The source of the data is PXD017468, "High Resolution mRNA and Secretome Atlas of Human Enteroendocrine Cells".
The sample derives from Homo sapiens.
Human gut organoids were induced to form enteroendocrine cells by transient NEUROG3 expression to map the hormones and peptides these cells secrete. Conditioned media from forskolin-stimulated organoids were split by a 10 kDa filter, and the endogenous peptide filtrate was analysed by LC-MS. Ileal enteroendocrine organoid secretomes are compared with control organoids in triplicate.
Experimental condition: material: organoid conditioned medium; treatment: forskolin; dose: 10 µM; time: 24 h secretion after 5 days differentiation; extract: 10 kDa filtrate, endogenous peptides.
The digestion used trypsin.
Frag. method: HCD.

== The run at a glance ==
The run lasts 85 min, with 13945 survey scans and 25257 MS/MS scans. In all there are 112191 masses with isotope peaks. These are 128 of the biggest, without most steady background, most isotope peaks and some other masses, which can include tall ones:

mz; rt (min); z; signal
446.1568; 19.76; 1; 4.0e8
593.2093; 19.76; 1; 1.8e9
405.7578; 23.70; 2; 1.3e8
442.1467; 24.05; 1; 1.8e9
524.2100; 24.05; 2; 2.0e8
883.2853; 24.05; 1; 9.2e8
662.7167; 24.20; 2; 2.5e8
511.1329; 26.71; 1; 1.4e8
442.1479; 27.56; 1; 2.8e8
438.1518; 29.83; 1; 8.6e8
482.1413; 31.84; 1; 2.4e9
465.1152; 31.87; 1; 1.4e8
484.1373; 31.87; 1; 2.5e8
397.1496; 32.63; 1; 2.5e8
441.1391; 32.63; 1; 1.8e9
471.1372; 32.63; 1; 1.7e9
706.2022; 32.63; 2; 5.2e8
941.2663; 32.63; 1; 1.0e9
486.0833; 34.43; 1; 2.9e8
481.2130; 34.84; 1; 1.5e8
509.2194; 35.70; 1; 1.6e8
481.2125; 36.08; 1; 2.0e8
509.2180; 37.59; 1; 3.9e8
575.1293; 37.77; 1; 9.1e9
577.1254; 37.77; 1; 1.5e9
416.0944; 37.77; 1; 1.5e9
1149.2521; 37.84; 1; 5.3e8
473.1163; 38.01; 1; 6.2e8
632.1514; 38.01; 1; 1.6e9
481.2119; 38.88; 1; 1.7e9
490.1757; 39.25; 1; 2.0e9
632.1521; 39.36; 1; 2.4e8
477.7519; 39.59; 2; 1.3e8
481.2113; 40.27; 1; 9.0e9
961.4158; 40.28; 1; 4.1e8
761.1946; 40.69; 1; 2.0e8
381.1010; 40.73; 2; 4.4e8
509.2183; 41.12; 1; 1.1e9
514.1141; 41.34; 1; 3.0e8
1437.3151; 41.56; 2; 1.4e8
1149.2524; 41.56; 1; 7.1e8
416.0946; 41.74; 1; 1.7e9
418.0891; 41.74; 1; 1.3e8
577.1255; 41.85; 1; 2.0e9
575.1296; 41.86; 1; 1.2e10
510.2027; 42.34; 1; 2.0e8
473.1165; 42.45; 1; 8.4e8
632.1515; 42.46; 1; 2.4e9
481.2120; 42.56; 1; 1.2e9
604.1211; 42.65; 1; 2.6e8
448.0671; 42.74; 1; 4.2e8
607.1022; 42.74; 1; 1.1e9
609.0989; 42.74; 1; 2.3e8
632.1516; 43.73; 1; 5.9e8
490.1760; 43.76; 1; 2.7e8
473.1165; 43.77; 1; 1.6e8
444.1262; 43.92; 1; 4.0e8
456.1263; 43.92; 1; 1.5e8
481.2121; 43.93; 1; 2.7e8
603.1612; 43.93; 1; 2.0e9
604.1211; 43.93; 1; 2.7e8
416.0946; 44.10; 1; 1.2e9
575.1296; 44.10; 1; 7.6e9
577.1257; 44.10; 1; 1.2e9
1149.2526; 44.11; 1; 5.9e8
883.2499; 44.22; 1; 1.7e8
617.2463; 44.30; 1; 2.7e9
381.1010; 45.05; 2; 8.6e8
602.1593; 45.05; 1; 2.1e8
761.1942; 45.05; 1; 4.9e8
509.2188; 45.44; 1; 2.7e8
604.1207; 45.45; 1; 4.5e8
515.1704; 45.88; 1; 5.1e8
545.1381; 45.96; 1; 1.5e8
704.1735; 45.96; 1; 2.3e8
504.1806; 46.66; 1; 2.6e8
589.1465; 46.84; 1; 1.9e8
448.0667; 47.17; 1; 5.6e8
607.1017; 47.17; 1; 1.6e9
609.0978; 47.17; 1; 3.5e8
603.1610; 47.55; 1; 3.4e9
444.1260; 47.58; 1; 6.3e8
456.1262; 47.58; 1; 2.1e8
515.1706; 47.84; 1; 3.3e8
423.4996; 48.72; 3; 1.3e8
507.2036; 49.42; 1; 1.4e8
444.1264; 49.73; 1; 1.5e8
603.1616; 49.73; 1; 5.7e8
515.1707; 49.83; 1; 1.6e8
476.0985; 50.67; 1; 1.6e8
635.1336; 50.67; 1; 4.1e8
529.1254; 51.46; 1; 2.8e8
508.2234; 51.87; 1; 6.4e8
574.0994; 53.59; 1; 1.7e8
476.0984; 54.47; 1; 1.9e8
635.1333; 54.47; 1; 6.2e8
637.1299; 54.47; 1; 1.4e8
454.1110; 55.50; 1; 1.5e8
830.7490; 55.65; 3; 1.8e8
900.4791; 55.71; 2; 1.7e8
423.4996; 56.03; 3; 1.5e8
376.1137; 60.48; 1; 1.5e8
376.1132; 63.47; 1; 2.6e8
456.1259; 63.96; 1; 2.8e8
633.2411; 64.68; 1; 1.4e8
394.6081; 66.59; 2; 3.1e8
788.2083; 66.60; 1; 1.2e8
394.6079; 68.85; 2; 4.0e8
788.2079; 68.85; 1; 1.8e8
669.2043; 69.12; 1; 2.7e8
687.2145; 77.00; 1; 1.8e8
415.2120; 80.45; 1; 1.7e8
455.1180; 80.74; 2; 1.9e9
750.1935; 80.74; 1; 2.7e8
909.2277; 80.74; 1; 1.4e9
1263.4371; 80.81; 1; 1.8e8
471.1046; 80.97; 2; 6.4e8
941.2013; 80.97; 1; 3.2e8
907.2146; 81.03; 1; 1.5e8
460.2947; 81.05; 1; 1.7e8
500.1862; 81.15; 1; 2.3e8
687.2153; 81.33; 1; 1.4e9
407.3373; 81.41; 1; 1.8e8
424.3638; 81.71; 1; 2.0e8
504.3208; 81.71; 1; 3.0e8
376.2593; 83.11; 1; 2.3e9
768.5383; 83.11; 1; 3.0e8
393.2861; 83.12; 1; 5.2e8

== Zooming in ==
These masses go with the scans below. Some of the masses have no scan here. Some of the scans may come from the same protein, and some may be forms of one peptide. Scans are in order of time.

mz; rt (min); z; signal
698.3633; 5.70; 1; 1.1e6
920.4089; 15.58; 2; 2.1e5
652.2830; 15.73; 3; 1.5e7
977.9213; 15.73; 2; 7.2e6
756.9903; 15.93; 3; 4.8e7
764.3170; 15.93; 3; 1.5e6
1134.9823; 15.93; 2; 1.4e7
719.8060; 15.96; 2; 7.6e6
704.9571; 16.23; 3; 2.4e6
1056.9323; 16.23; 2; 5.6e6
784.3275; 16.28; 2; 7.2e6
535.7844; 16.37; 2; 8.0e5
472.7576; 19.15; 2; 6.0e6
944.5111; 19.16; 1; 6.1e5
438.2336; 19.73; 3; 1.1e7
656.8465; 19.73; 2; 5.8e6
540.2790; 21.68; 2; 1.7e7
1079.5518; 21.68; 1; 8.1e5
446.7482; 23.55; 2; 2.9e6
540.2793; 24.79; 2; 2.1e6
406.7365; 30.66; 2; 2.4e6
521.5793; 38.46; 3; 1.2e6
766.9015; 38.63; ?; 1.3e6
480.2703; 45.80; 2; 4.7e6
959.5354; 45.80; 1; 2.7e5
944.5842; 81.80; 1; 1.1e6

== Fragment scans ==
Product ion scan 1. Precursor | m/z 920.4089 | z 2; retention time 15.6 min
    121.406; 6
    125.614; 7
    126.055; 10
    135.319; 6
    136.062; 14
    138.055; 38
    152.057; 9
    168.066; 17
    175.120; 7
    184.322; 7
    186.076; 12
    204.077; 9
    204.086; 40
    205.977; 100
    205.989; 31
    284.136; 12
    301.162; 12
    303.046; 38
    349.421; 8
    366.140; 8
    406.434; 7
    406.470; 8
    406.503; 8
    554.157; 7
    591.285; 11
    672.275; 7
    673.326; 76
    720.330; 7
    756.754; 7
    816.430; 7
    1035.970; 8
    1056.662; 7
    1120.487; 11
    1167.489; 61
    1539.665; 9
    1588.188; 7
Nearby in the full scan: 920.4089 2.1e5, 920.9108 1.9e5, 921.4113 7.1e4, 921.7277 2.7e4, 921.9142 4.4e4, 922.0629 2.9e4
Labelled peaks:
175.12	y1 +R
591.29	y6
720.33	y7 +E
1167.49	y12
1539.67	y16
301.16	b3 +GSR
673.33	b7
1120.49	b12
284.14	b3-NH3
Suggested sequence: GSRASVDSGSSEEQGGSSR
Match probability: 90%
Protein: Polymeric immunoglobulin receptor (PIGR, P01833)

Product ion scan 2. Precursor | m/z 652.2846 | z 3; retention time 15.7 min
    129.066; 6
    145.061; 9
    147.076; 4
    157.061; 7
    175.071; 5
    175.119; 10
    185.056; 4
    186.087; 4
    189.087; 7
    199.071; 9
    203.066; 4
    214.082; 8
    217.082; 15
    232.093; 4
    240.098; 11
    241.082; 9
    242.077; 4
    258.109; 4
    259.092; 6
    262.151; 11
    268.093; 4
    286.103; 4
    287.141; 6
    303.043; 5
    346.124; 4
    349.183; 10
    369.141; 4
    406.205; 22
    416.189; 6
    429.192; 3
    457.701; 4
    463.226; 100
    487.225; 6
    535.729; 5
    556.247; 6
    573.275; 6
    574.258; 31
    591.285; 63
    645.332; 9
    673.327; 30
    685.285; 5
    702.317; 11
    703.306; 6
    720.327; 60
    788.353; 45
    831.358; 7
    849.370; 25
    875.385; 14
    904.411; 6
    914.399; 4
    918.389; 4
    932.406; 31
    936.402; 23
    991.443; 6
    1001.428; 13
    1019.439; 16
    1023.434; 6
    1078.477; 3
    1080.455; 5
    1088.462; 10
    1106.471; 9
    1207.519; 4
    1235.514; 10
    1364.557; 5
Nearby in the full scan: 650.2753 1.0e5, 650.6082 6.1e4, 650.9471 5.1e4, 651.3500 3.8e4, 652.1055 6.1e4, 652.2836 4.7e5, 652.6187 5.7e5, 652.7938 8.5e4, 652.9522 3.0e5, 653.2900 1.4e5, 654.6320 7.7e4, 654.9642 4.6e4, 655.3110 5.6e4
Against scan 1, this peptide measures about 115.03 Da heavier. Recurring here: scan 1's y1, y6 and y7. Shifted by that mass: that scan's b3 to 416.19 (b4 here), b7 to 788.35 (b8 here), b12 to 1235.51 (b13 here).
Labelled peaks:
175.12	y1 +R
262.15	y2 +S
349.18	y3 +S
406.21	y4 +G
463.23	y5 +G
591.29	y6 +Q
720.33	y7 +E
849.37	y8 +E
936.40	y9 +S
1023.43	y10 +S
1080.46	y11 +G
416.19	b4
487.23	b5 +A
574.26	b6 +S
673.33	b7 +V
788.35	b8 +D
875.39	b9 +S
932.41	b10 +G
1019.44	b11 +S
1106.47	b12 +S
1235.51	b13 +E
1364.56	b14 +E
573.28	y6-H2O
287.14	y6-H2O^2
702.32	y7-H2O
703.31	y7-NH3
831.36	y8-H2O
918.39	y9-H2O
242.08	b3-H2O
556.25	b6-H2O
429.19	b9-H2O^2
914.40	b10-H2O
457.70	b10-H2O^2
1001.43	b11-H2O
1088.46	b12-H2O
145.06	a2
232.09	a3
645.33	a7
904.41	a10
991.44	a11
1078.48	a12
1207.52	a13
147.08	int. SS-CO
157.06	int. SS-H2O
175.07	int. SS
185.06	int. DS-H2O
186.09	int. QG
189.09	int. SE-CO
199.07	int. SE-H2O
203.07	int. DS
217.08	int. SE
240.10	int. EQ-H2O
241.08	int. EE-H2O
258.11	int. EQ
259.09	int. EE
346.12	int. SEE
Suggested sequence: DGSRASVDSGSSEEQGGSSR
Match probability: 99%
Protein: Polymeric immunoglobulin receptor (PIGR, P01833)

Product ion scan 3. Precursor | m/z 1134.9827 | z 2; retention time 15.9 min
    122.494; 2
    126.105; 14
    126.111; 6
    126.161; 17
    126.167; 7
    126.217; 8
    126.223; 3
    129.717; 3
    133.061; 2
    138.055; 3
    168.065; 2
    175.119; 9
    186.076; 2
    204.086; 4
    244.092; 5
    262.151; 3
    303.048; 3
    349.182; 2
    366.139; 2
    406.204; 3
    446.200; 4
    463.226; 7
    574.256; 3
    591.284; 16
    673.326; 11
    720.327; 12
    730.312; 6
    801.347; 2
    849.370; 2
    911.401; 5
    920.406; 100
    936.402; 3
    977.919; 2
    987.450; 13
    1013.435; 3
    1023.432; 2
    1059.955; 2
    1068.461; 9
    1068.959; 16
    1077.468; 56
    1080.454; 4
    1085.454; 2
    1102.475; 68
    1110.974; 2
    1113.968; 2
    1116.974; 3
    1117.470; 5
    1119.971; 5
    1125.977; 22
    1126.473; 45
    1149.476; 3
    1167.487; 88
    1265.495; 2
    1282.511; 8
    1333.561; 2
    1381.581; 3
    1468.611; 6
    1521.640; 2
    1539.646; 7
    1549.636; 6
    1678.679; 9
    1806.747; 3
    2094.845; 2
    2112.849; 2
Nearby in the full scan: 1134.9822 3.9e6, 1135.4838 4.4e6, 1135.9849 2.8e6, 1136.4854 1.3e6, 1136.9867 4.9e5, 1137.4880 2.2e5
Relative to scan 2, this peptide measures about 314.12 Da heavier. Shared peaks include scan 2's y4, y5, y6, y7, y8, y9, y10 and y11. Moved by the same mass: scan 2's b4 to 730.31 (b7 here), b5 to 801.35 (b8 here), b7 to 987.45 (b10 here), b8 to 1102.48 (b11 here), b11 to 1333.56 (b14 here).
Labelled peaks:
175.12	y1 +R
262.15	y2 +S
349.18	y3 +S
406.20	y4 +G
463.23	y5 +G
591.28	y6 +Q
720.33	y7 +E
849.37	y8 +E
936.40	y9 +S
1023.43	y10 +S
1080.45	y11 +G
1167.49	y12 +S
1282.51	y13 +D
1381.58	y14 +V
1468.61	y15 +S
1539.65	y16 +A
920.41	y19^2 +GSR
977.92	y20^2 +D
1013.44	y21^2 +A
1077.47	y22^2 +Q
244.09	b2 +DQ
730.31	b7
801.35	b8 +A
987.45	b10 +SV
1102.48	b11 +D
1333.56	b14 +SGS
1549.64	b16 +SE
1678.68	b17 +E
1806.75	b18 +Q
2094.85	b22
446.20	y5-NH3
574.26	y6-NH3
1149.48	y12-H2O
1265.50	y13-NH3
1521.64	y16-H2O
911.40	y19-H2O^2
1068.46	y22-H2O^2
1068.96	y22-NH3^2
1085.45	b11-NH3
1125.98	parent-H2O^2
1126.47	parent-NH3^2
Suggested sequence: DQADGSRASVDSGSSEEQGGSSR
Match probability: 99%
Protein: Polymeric immunoglobulin receptor (PIGR, P01833)

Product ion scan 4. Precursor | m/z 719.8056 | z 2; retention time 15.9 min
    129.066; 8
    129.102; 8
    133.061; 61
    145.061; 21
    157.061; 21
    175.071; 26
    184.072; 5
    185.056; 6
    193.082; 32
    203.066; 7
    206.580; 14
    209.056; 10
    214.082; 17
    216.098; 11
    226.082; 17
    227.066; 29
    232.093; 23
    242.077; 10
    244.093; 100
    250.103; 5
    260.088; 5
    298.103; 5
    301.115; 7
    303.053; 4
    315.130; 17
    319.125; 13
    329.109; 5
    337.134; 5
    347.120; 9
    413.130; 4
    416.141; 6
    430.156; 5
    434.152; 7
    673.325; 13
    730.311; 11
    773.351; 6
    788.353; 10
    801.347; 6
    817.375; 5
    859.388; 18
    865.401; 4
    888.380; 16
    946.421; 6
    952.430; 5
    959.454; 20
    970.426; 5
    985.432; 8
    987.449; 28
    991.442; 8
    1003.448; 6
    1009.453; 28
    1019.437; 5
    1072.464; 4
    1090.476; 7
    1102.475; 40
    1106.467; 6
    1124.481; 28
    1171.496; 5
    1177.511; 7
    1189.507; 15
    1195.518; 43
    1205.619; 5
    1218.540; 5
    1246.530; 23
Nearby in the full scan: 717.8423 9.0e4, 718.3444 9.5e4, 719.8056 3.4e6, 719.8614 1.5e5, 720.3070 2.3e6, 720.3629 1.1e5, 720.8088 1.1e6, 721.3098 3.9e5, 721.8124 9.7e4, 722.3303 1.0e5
Against scan 3, the neutral mass is about 830.35 Da lighter. The two peak together, so the shorter may have broken off the longer in the ion source. The peaks in common include scan 3's b2, b7, b8, b10 and b11. Shifted by that mass: scan 3's y10 to 193.08 (y2 here), y11 to 250.10 (y3 here), y12 to 337.13 (y4 here).
Labelled peaks:
193.08	y2 +SS
250.10	y3 +G
337.13	y4 +S
865.40	y9
952.43	y10 +S
1009.45	y11 +G
1124.48	y12 +D
1195.52	y13 +A
244.09	b2 +DQ
315.13	b3 +A
430.16	b4 +D
730.31	b7 +GSR
801.35	b8 +A
888.38	b9 +S
987.45	b10 +V
1102.48	b11 +D
1189.51	b12 +S
1246.53	b13 +G
175.07	y2-H2O
232.09	y3-H2O
319.13	y4-H2O
434.15	y5-H2O
991.44	y11-H2O
1106.47	y12-H2O
1177.51	y13-H2O
226.08	b2-H2O
227.07	b2-NH3
298.10	b3-NH3
413.13	b4-NH3
970.43	b10-NH3
1171.50	b12-H2O
216.10	a2
773.35	a8
959.45	a10
1218.54	a13
145.06	int. GS
185.06	int. DS-H2O
203.07	int. DS
242.08	int. DGS-H2O
260.09	int. DGS
347.12	int. DSGS
Suggested sequence: DQADGSRASVDSGSS
Match probability: 99%
Protein: Polymeric immunoglobulin receptor (PIGR, P01833)

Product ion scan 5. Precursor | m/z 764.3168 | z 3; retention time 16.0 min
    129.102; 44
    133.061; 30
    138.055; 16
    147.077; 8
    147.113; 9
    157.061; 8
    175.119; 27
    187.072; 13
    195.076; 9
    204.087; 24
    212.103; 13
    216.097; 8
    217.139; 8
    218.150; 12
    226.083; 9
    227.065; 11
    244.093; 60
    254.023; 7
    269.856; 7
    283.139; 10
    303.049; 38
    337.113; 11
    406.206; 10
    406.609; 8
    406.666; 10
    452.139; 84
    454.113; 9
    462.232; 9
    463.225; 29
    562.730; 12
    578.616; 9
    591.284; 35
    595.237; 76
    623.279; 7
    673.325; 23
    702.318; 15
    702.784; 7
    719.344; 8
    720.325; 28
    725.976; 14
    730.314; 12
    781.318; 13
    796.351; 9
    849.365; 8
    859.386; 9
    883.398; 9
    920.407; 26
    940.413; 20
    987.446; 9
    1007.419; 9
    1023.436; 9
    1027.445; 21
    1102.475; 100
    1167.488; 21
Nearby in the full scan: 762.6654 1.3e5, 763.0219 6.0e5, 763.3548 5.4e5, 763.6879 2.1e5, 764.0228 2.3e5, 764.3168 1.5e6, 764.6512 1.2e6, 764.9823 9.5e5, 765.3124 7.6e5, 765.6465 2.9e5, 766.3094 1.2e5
Against scan 3, the neutral mass is about 21.98 Da heavier. Recurring here: scan 3's y1, y4, y5, y6, y7, y8, y10 and y12.
Labelled peaks:
175.12	y1 +R
406.21	y4 +GSS
463.23	y5 +G
591.28	y6 +Q
720.33	y7 +E
849.37	y8 +E
1023.44	y10 +SS
1167.49	y12 +SG
781.32	y16^2
859.39	y17^2 +R
725.98	y22^3
244.09	b2 +DQ
730.31	b7
987.45	b10 +ASV
562.73	b11^2 +D(na)
702.32	y7-H2O
226.08	b2-H2O
227.07	b2-NH3
216.10	a2
Suggested sequence: DQADGSRASVDSGSSEEQGGSSR and a sodium ion in place of a proton (+21.982 Da), position not fixed by the fragments
Match probability: 90%
Protein: Polymeric immunoglobulin receptor (PIGR, P01833)

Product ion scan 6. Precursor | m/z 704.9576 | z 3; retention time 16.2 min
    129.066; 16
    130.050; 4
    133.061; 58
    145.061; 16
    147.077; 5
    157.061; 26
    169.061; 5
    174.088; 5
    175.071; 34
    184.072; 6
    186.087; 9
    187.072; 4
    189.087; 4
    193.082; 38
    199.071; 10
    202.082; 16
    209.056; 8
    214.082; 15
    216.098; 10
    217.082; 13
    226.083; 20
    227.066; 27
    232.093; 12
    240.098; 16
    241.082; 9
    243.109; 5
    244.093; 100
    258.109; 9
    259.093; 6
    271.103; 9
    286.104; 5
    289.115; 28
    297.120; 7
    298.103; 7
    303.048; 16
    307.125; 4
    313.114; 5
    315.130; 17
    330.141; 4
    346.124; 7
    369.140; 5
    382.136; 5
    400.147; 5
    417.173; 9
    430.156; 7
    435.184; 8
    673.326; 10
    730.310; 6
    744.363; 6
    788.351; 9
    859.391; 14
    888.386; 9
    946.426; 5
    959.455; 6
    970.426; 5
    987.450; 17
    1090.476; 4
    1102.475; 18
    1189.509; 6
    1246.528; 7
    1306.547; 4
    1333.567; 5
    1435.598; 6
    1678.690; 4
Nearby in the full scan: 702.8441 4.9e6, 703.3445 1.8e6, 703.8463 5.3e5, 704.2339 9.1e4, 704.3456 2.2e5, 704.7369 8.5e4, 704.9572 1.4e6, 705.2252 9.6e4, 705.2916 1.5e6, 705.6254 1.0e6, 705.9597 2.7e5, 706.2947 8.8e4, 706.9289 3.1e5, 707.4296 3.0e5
Against scan 3, the neutral mass is about 156.10 Da lighter. Recurring here: scan 3's b2, b7, b10, b11, b14 and b17. Shifted by that mass: that scan's y3 to 193.08 (y2 here), y5 to 307.13 (y4 here), y6 to 435.18 (y5 here).
Labelled peaks:
193.08	y2 +SS
307.13	y4 +GG
435.18	y5 +Q
244.09	b2 +DQ
315.13	b3 +A
430.16	b4 +D
730.31	b7 +GSR
888.39	b9 +AS
987.45	b10 +V
1102.48	b11 +D
1189.51	b12 +S
1246.53	b13 +G
1333.57	b14 +S
1678.69	b17 +SEE
175.07	y2-H2O
232.09	y3-H2O
289.12	y4-H2O
417.17	y5-H2O
226.08	b2-H2O
227.07	b2-NH3
297.12	b3-H2O
298.10	b3-NH3
970.43	b10-NH3
216.10	a2
959.46	a10
145.06	int. GS
184.07	int. GGS-H2O
186.09	int. QG
187.07	int. AD
189.09	int. SE-CO
199.07	int. SE-H2O
202.08	int. GGS
217.08	int. SE
240.10	int. EQ-H2O
241.08	int. EE-H2O
243.11	int. QGG
258.11	int. EQ
259.09	int. EE
330.14	int. QGGS
346.12	int. SEE
Suggested sequence: DQADGSRASVDSGSSEEQGGSS
Match probability: 99%
Protein: Polymeric immunoglobulin receptor (PIGR, P01833)

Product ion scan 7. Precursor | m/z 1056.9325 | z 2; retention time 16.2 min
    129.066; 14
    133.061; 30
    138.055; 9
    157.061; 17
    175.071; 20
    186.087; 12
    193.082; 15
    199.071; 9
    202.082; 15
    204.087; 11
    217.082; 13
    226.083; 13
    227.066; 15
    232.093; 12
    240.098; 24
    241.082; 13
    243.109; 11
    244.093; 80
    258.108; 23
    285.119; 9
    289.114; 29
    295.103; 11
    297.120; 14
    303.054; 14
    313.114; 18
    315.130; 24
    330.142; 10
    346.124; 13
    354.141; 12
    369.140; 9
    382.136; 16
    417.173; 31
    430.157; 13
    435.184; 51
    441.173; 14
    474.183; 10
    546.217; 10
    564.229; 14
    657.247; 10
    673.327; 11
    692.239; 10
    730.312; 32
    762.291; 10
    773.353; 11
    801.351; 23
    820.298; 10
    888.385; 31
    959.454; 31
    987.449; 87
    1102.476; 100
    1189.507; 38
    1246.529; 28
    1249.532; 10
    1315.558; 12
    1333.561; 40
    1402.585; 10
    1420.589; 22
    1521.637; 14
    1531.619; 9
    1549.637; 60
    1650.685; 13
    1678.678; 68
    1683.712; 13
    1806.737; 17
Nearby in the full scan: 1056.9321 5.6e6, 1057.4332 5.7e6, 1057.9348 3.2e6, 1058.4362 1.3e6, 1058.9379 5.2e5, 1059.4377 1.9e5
Same neutral mass as scan 6, at another charge and at about the same time. Shared peaks include scan 6's b10, b11, b12, b13, b14, b17, y2 and y5.
Labelled peaks:
193.08	y2 +SS
435.18	y5 +QGG
564.23	y6 +E
1683.71	y18
244.09	b2 +DQ
315.13	b3 +A
430.16	b4 +D
730.31	b7 +GSR
801.35	b8 +A
888.39	b9 +S
987.45	b10 +V
1102.48	b11 +D
1189.51	b12 +S
1246.53	b13 +G
1333.56	b14 +S
1420.59	b15 +S
1549.64	b16 +E
1678.68	b17 +E
1806.74	b18 +Q
175.07	y2-H2O
232.09	y3-H2O
289.11	y4-H2O
417.17	y5-H2O
546.22	y6-H2O
762.29	y8-H2O
1521.64	y16-H2O
226.08	b2-H2O
227.07	b2-NH3
297.12	b3-H2O
1315.56	b14-H2O
1402.59	b15-H2O
1531.62	b16-H2O
773.35	a8
959.45	a10
1650.69	a17
186.09	int. QG
199.07	int. SE-H2O
202.08	int. GGS
217.08	int. SE
240.10	int. EQ-H2O
243.11	int. QGG
258.11	int. EQ
330.14	int. QGGS
346.12	int. SEE
474.18	int. SEEQ
Suggested sequence: DQADGSRASVDSGSSEEQGGSS
Match probability: 99%
Protein: Polymeric immunoglobulin receptor (PIGR, P01833)

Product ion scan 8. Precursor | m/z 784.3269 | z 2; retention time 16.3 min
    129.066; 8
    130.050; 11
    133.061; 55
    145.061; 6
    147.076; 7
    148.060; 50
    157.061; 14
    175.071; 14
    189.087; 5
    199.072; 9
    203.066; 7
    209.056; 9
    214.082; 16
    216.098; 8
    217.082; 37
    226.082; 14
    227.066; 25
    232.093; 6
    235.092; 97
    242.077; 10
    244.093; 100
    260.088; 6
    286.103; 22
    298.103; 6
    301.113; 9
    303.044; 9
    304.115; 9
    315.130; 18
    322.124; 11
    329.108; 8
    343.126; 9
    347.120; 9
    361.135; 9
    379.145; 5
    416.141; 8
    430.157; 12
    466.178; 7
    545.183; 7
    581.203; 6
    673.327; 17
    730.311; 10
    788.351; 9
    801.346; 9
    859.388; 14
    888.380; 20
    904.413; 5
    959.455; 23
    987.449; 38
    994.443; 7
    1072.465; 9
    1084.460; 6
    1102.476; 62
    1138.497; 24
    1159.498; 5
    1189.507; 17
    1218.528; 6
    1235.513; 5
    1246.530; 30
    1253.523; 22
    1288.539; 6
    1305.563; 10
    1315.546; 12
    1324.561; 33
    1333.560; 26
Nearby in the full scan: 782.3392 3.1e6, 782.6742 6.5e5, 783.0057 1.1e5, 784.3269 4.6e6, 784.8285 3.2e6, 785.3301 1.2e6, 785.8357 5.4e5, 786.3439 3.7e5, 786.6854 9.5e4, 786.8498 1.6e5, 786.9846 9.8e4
Against scan 4, the neutral mass is about 129.04 Da heavier. Recurring here: that scan's b4, b7, b8, b9, b10, b11, b12 and b13. Moved by the same mass: scan 4's y2 to 322.12 (y3 here), y3 to 379.15 (y4 here), y4 to 466.18 (y5 here), y9 to 994.44 (y10 here), y11 to 1138.50 (y12 here).
Labelled peaks:
148.06	y1 +E
235.09	y2 +S
322.12	y3 +S
379.15	y4 +G
466.18	y5 +S
581.20	y6 +D
994.44	y10
1138.50	y12 +GS
1253.52	y13 +D
1324.56	y14 +A
244.09	b2 +DQ
315.13	b3 +A
430.16	b4 +D
730.31	b7 +GSR
801.35	b8 +A
888.38	b9 +S
987.45	b10 +V
1102.48	b11 +D
1189.51	b12 +S
1246.53	b13 +G
1333.56	b14 +S
130.05	y1-H2O
217.08	y2-H2O
304.12	y3-H2O
361.14	y4-H2O
1235.51	y13-H2O
226.08	b2-H2O
227.07	b2-NH3
298.10	b3-NH3
1084.46	b11-H2O
1315.55	b14-H2O
216.10	a2
959.46	a10
1218.53	a13
1305.56	a14
145.06	int. GS
147.08	int. SS-CO
157.06	int. SS-H2O
175.07	int. SS
203.07	int. DS
214.08	int. SGS-H2O
232.09	int. SGS
242.08	int. DGS-H2O
260.09	int. DGS
347.12	int. DSGS
Suggested sequence: DQADGSRASVDSGSSE
Match probability: 99%
Protein: Polymeric immunoglobulin receptor (PIGR, P01833)

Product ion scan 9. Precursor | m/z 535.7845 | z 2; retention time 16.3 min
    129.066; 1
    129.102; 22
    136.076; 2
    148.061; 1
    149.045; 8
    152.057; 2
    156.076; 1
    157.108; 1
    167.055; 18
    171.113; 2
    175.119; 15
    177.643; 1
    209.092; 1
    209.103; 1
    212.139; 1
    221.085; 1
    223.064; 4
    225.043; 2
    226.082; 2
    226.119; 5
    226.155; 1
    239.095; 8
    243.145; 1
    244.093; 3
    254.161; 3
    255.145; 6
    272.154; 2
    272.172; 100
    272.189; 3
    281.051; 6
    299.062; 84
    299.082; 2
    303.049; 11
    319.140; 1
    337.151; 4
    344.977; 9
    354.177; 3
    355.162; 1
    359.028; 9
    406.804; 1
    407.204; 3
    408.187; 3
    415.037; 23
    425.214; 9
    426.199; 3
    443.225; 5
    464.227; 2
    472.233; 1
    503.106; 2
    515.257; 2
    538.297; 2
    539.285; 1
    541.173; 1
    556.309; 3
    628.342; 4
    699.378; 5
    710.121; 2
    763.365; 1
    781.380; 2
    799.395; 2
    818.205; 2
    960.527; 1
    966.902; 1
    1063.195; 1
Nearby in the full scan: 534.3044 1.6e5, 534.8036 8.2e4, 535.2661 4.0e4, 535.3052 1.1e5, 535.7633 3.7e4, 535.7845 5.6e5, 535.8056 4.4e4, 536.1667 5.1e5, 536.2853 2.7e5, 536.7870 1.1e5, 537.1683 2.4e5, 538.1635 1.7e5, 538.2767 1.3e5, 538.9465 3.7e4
Labelled peaks:
175.12	y1 +R
272.17	y2 +P
515.26	y4 +QD
628.34	y5 +I
699.38	y6 +A
244.09	b2 +EN
443.23	b4 +KA
556.31	b5 +I
799.40	b7 +QD
157.11	y1-H2O
254.16	y2-H2O
255.15	y2-NH3
226.08	b2-H2O
354.18	b3-H2O
355.16	b3-NH3
425.21	b4-H2O
426.20	b4-NH3
538.30	b5-H2O
539.29	b5-NH3
781.38	b7-H2O
Suggested sequence: ENKAIQDPR
Match probability: 99%
Protein: Polymeric immunoglobulin receptor (PIGR, P01833)

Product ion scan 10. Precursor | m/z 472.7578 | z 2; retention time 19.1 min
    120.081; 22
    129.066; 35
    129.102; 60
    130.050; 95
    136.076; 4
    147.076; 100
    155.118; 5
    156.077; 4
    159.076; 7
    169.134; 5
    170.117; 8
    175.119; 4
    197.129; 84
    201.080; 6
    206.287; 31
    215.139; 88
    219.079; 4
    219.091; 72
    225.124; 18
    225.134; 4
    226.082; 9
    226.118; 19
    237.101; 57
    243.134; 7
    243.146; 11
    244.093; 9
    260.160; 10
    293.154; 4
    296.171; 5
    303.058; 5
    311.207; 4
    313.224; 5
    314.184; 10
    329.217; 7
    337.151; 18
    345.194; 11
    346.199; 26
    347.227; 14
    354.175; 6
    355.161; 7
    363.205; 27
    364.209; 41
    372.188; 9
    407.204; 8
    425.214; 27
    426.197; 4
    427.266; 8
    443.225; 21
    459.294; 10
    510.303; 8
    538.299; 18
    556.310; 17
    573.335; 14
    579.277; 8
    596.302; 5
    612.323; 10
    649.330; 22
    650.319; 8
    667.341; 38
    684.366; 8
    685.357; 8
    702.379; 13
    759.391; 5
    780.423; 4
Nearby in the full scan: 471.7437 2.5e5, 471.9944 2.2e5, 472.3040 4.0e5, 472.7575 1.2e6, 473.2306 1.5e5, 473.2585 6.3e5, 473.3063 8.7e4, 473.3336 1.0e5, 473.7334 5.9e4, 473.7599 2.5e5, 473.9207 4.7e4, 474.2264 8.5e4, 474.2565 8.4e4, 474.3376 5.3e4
Labelled peaks:
147.08	y1 +Q
260.16	y2 +I
459.29	y4 +KA
573.34	y5 +N
702.38	y6 +E
243.13	b2 +EI
685.36	b6
129.07	y1-H2O
130.05	y1-NH3
556.31	y5-NH3
684.37	y6-H2O
225.12	b2-H2O
596.30	b5-H2O
667.34	b6-H2O
780.42	b7-H2O
215.14	a2
313.22	int. KAI
314.18	int. NKA
354.18	int. ENK-H2O
372.19	int. ENK
427.27	int. NKAI
443.23	int. ENKA
Suggested sequence: EIENKAIQ
Match probability: 99%
Protein: Polymeric immunoglobulin receptor (PIGR, P01833)

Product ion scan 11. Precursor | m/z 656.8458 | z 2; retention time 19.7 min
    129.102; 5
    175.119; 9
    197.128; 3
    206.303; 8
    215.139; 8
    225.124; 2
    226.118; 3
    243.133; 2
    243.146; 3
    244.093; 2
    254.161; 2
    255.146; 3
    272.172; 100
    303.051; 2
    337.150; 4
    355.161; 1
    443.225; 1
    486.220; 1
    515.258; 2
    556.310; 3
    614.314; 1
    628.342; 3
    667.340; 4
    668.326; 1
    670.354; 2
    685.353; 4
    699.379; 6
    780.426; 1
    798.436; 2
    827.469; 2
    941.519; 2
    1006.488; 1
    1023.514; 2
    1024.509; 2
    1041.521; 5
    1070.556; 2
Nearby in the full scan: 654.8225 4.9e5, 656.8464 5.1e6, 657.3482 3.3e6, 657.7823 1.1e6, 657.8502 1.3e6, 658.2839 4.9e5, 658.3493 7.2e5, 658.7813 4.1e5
Against scan 9, this peptide measures about 242.12 Da heavier. Shared peaks include scan 9's y1, y2, y4, y5 and y6. Shifted by that mass: scan 9's b2 to 486.22 (b4 here), b4 to 685.35 (b6 here), b5 to 798.44 (b7 here), b7 to 1041.52 (b9 here).
Labelled peaks:
175.12	y1 +R
272.17	y2 +P
515.26	y4 +QD
628.34	y5 +I
699.38	y6 +A
827.47	y7 +K
941.52	y8 +N
1070.56	y9 +E
243.13	b2 +EI
486.22	b4 +EN
614.31	b5 +K
685.35	b6 +A
798.44	b7 +I
1041.52	b9 +QD
254.16	y2-H2O
255.15	y2-NH3
225.12	b2-H2O
667.34	b6-H2O
668.33	b6-NH3
780.43	b7-H2O
1023.51	b9-H2O
215.14	a2
243.15	int. NK
244.09	int. EN
443.23	int. ENKA
1024.51	b9-H2O iso1
Suggested sequence: EIENKAIQDPR
Match probability: 99%
Protein: Polymeric immunoglobulin receptor (PIGR, P01833)

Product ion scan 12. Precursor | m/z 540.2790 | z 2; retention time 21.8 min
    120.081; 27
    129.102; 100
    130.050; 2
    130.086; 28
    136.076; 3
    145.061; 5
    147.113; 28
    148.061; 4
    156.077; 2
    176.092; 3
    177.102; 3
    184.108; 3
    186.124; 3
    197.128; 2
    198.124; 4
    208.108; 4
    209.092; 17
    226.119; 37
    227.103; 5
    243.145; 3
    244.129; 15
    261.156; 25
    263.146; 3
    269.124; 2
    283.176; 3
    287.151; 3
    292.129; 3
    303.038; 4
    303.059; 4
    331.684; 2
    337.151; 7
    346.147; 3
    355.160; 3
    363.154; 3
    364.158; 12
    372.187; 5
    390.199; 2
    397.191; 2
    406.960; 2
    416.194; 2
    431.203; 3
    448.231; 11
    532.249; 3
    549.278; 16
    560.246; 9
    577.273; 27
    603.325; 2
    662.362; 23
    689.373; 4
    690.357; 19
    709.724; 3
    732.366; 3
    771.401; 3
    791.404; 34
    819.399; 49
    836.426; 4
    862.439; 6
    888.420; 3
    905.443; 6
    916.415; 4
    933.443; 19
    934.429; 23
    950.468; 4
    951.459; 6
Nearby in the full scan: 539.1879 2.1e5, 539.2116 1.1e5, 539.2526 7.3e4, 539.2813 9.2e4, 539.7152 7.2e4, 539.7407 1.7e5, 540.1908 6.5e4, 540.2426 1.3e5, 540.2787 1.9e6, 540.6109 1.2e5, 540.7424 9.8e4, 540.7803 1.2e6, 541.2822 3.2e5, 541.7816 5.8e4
Labelled peaks:
147.11	y1 +K
261.16	y2 +N
390.20	y3 +E
145.06	b2 +SG
292.13	b3 +F
448.23	b4 +R
577.27	b5 +E
690.36	b6 +I
819.40	b7 +E
933.44	b8 +N
129.10	y1-H2O
130.09	y1-NH3
243.15	y2-H2O
244.13	y2-NH3
372.19	y3-H2O
771.40	y6-NH3
431.20	b4-NH3
560.25	b5-NH3
916.42	b8-NH3
549.28	a5
662.36	a6
791.40	a7
905.44	a8
120.08	immonium F
Suggested sequence: SGFREIENK
Match probability: 99%
Protein: Polymeric immunoglobulin receptor (PIGR, P01833)

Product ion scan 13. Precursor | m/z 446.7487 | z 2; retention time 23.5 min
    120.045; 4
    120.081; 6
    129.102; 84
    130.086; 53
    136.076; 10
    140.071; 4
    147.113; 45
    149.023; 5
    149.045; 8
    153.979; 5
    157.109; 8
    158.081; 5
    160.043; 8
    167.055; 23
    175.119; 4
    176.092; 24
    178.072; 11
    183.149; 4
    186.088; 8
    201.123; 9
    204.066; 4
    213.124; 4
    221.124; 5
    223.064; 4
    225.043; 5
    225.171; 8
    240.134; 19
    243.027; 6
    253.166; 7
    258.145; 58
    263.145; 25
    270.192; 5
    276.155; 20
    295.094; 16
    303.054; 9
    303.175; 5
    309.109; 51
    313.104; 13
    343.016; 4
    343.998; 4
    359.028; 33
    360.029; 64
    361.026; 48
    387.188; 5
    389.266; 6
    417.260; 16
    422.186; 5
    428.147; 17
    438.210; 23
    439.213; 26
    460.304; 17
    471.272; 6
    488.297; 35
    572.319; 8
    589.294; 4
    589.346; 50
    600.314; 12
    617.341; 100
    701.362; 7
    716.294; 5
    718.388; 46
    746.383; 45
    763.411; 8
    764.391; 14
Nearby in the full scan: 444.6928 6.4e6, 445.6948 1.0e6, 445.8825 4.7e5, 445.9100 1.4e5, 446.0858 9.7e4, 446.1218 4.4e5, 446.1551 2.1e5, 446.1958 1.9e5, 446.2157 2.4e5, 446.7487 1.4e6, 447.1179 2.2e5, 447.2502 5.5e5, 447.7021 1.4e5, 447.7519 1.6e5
Labelled peaks:
147.11	y1 +K
276.16	y2 +E
270.19	b2 +RL
417.26	b3 +F
488.30	b4 +A
617.34	b5 +E
746.38	b6 +E
129.10	y1-H2O
130.09	y1-NH3
258.15	y2-H2O
387.19	y3-H2O
253.17	b2-NH3
471.27	b4-NH3
600.31	b5-NH3
389.27	a3
460.30	a4
589.35	a5
718.39	a6
120.08	immonium F
Suggested sequence: RLFAEEK
Match probability: 98%
Protein: Polymeric immunoglobulin receptor (PIGR, P01833)

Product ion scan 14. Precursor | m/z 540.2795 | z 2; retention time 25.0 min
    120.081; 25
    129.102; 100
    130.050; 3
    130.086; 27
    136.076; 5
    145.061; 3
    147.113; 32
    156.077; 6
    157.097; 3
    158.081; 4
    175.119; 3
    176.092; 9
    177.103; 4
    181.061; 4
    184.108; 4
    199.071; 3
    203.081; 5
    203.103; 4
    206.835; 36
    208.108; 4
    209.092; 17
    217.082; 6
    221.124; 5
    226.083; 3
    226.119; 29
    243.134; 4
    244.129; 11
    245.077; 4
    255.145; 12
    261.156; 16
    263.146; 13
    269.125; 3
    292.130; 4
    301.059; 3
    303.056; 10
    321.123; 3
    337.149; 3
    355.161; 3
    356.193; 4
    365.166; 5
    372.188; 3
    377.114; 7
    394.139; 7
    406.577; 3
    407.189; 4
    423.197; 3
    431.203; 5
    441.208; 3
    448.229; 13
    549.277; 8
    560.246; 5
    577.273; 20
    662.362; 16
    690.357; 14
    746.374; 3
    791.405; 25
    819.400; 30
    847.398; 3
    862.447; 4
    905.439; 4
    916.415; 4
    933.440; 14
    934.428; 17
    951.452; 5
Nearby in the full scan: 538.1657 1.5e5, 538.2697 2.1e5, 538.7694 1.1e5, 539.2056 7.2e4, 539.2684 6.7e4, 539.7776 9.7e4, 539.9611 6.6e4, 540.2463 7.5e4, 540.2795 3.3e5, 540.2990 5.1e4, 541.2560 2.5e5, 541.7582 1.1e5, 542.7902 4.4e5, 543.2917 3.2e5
Same precursor as scan 12, but 3 min later. The peaks in common include that scan's b3, b4, b5, b6, b7, b8, y1 and y2.
Labelled peaks:
147.11	y1 +K
261.16	y2 +N
145.06	b2 +SG
292.13	b3 +F
448.23	b4 +R
577.27	b5 +E
690.36	b6 +I
819.40	b7 +E
933.44	b8 +N
129.10	y1-H2O
130.09	y1-NH3
244.13	y2-NH3
372.19	y3-H2O
431.20	b4-NH3
560.25	b5-NH3
916.42	b8-NH3
549.28	a5
662.36	a6
791.41	a7
120.08	immonium F
Suggested sequence: SGFREIENK
Match probability: 99%
Protein: Polymeric immunoglobulin receptor (PIGR, P01833)

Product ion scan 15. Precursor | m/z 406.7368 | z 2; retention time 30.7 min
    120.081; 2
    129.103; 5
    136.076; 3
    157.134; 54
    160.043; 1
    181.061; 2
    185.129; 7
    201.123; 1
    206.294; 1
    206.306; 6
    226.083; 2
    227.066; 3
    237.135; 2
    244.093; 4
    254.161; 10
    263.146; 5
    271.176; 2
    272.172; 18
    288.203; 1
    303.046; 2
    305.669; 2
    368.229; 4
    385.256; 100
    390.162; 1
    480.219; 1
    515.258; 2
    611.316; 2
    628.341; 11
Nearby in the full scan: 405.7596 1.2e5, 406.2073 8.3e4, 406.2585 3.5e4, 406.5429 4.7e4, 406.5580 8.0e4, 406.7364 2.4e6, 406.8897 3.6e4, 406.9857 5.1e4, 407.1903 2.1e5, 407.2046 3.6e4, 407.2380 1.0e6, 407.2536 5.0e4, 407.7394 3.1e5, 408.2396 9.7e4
Labelled peaks:
288.20	y2 +RL
385.26	y3 +P
628.34	y5 +QD
185.13	b2 +AI
271.18	y2-NH3
368.23	y3-NH3
611.32	y5-NH3
305.67	y5-H2O^2
157.13	a2
244.09	int. QD
254.16	int. PR
Suggested sequence: AIQDPRL
Match probability: 75%
Not ruled out: something unlisted (25%)
Protein: Polymeric immunoglobulin receptor (PIGR, P01833), if the peptide is right

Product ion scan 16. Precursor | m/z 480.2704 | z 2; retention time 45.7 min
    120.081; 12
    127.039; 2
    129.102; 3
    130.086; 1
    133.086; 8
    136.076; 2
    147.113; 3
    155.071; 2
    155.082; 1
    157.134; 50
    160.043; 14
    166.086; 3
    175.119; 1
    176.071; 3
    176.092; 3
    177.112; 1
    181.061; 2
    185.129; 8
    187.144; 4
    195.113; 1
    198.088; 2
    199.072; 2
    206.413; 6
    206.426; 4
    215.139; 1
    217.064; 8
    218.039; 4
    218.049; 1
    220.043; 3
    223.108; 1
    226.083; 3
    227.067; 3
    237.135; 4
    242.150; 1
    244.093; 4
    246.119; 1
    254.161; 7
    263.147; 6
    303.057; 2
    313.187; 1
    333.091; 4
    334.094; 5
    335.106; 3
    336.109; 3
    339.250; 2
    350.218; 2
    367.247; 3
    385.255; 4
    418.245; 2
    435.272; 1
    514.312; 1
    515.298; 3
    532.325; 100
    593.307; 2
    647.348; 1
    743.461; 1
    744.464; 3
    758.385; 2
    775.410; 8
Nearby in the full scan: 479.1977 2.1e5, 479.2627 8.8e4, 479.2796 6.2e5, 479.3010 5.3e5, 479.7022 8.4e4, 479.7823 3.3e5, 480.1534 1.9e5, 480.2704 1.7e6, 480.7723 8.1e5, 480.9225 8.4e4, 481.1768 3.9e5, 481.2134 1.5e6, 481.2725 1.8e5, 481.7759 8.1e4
Labelled peaks:
166.09	y1 +F
435.27	y3 +RL
532.33	y4 +P
647.35	y5 +D
775.41	y6 +Q
185.13	b2 +AI
313.19	b3 +Q
418.25	y3-NH3
514.31	y4-H2O
515.30	y4-NH3
758.39	y6-NH3
157.13	a2
242.15	int. IQ
244.09	int. QD
254.16	int. PR
367.25	int. PRL
120.08	immonium F
Suggested sequence: AIQDPRLF
Match probability: 98%
Protein: Polymeric immunoglobulin receptor (PIGR, P01833)

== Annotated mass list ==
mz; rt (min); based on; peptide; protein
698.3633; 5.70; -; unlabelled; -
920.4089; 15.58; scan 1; GSRASVDSGSSEEQGGSSR; PIGR
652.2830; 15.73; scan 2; DGSRASVDSGSSEEQGGSSR; PIGR
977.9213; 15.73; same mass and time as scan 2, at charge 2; DGSRASVDSGSSEEQGGSSR; PIGR
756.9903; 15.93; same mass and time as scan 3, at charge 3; DQADGSRASVDSGSSEEQGGSSR; PIGR
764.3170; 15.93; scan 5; DQADGSRASVDSGSSEEQGGSSR, carrying a sodium ion in place of a proton (+21.982 Da) at an undetermined site; PIGR
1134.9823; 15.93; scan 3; DQADGSRASVDSGSSEEQGGSSR; PIGR
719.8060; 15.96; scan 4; DQADGSRASVDSGSS; PIGR
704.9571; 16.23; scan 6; DQADGSRASVDSGSSEEQGGSS; PIGR
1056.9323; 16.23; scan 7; DQADGSRASVDSGSSEEQGGSS; PIGR
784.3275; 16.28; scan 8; DQADGSRASVDSGSSE; PIGR
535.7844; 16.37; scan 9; ENKAIQDPR; PIGR
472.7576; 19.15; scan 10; EIENKAIQ; PIGR
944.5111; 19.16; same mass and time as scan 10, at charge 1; EIENKAIQ; PIGR
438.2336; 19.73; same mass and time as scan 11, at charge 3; EIENKAIQDPR; PIGR
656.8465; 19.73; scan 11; EIENKAIQDPR; PIGR
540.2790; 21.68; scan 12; SGFREIENK; PIGR
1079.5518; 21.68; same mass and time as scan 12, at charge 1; SGFREIENK; PIGR
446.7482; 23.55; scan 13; RLFAEEK; PIGR
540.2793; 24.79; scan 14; SGFREIENK; PIGR
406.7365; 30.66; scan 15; AIQDPRL (uncertain); PIGR, if the peptide is right
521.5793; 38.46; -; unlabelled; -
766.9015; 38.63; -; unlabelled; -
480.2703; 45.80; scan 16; AIQDPRLF; PIGR
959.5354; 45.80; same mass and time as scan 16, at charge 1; AIQDPRLF; PIGR
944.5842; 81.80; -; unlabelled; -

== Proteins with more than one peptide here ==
- Scans 1, 2, 3, 4, 5, 6, 7, 8, 9, 10, 11, 12, 13, 14 and 16: 12 peptides of Polymeric immunoglobulin receptor (PIGR, P01833). These scans cover residues 589-609 and 616-638 of its 764 residues. Scan 15 may belong here too.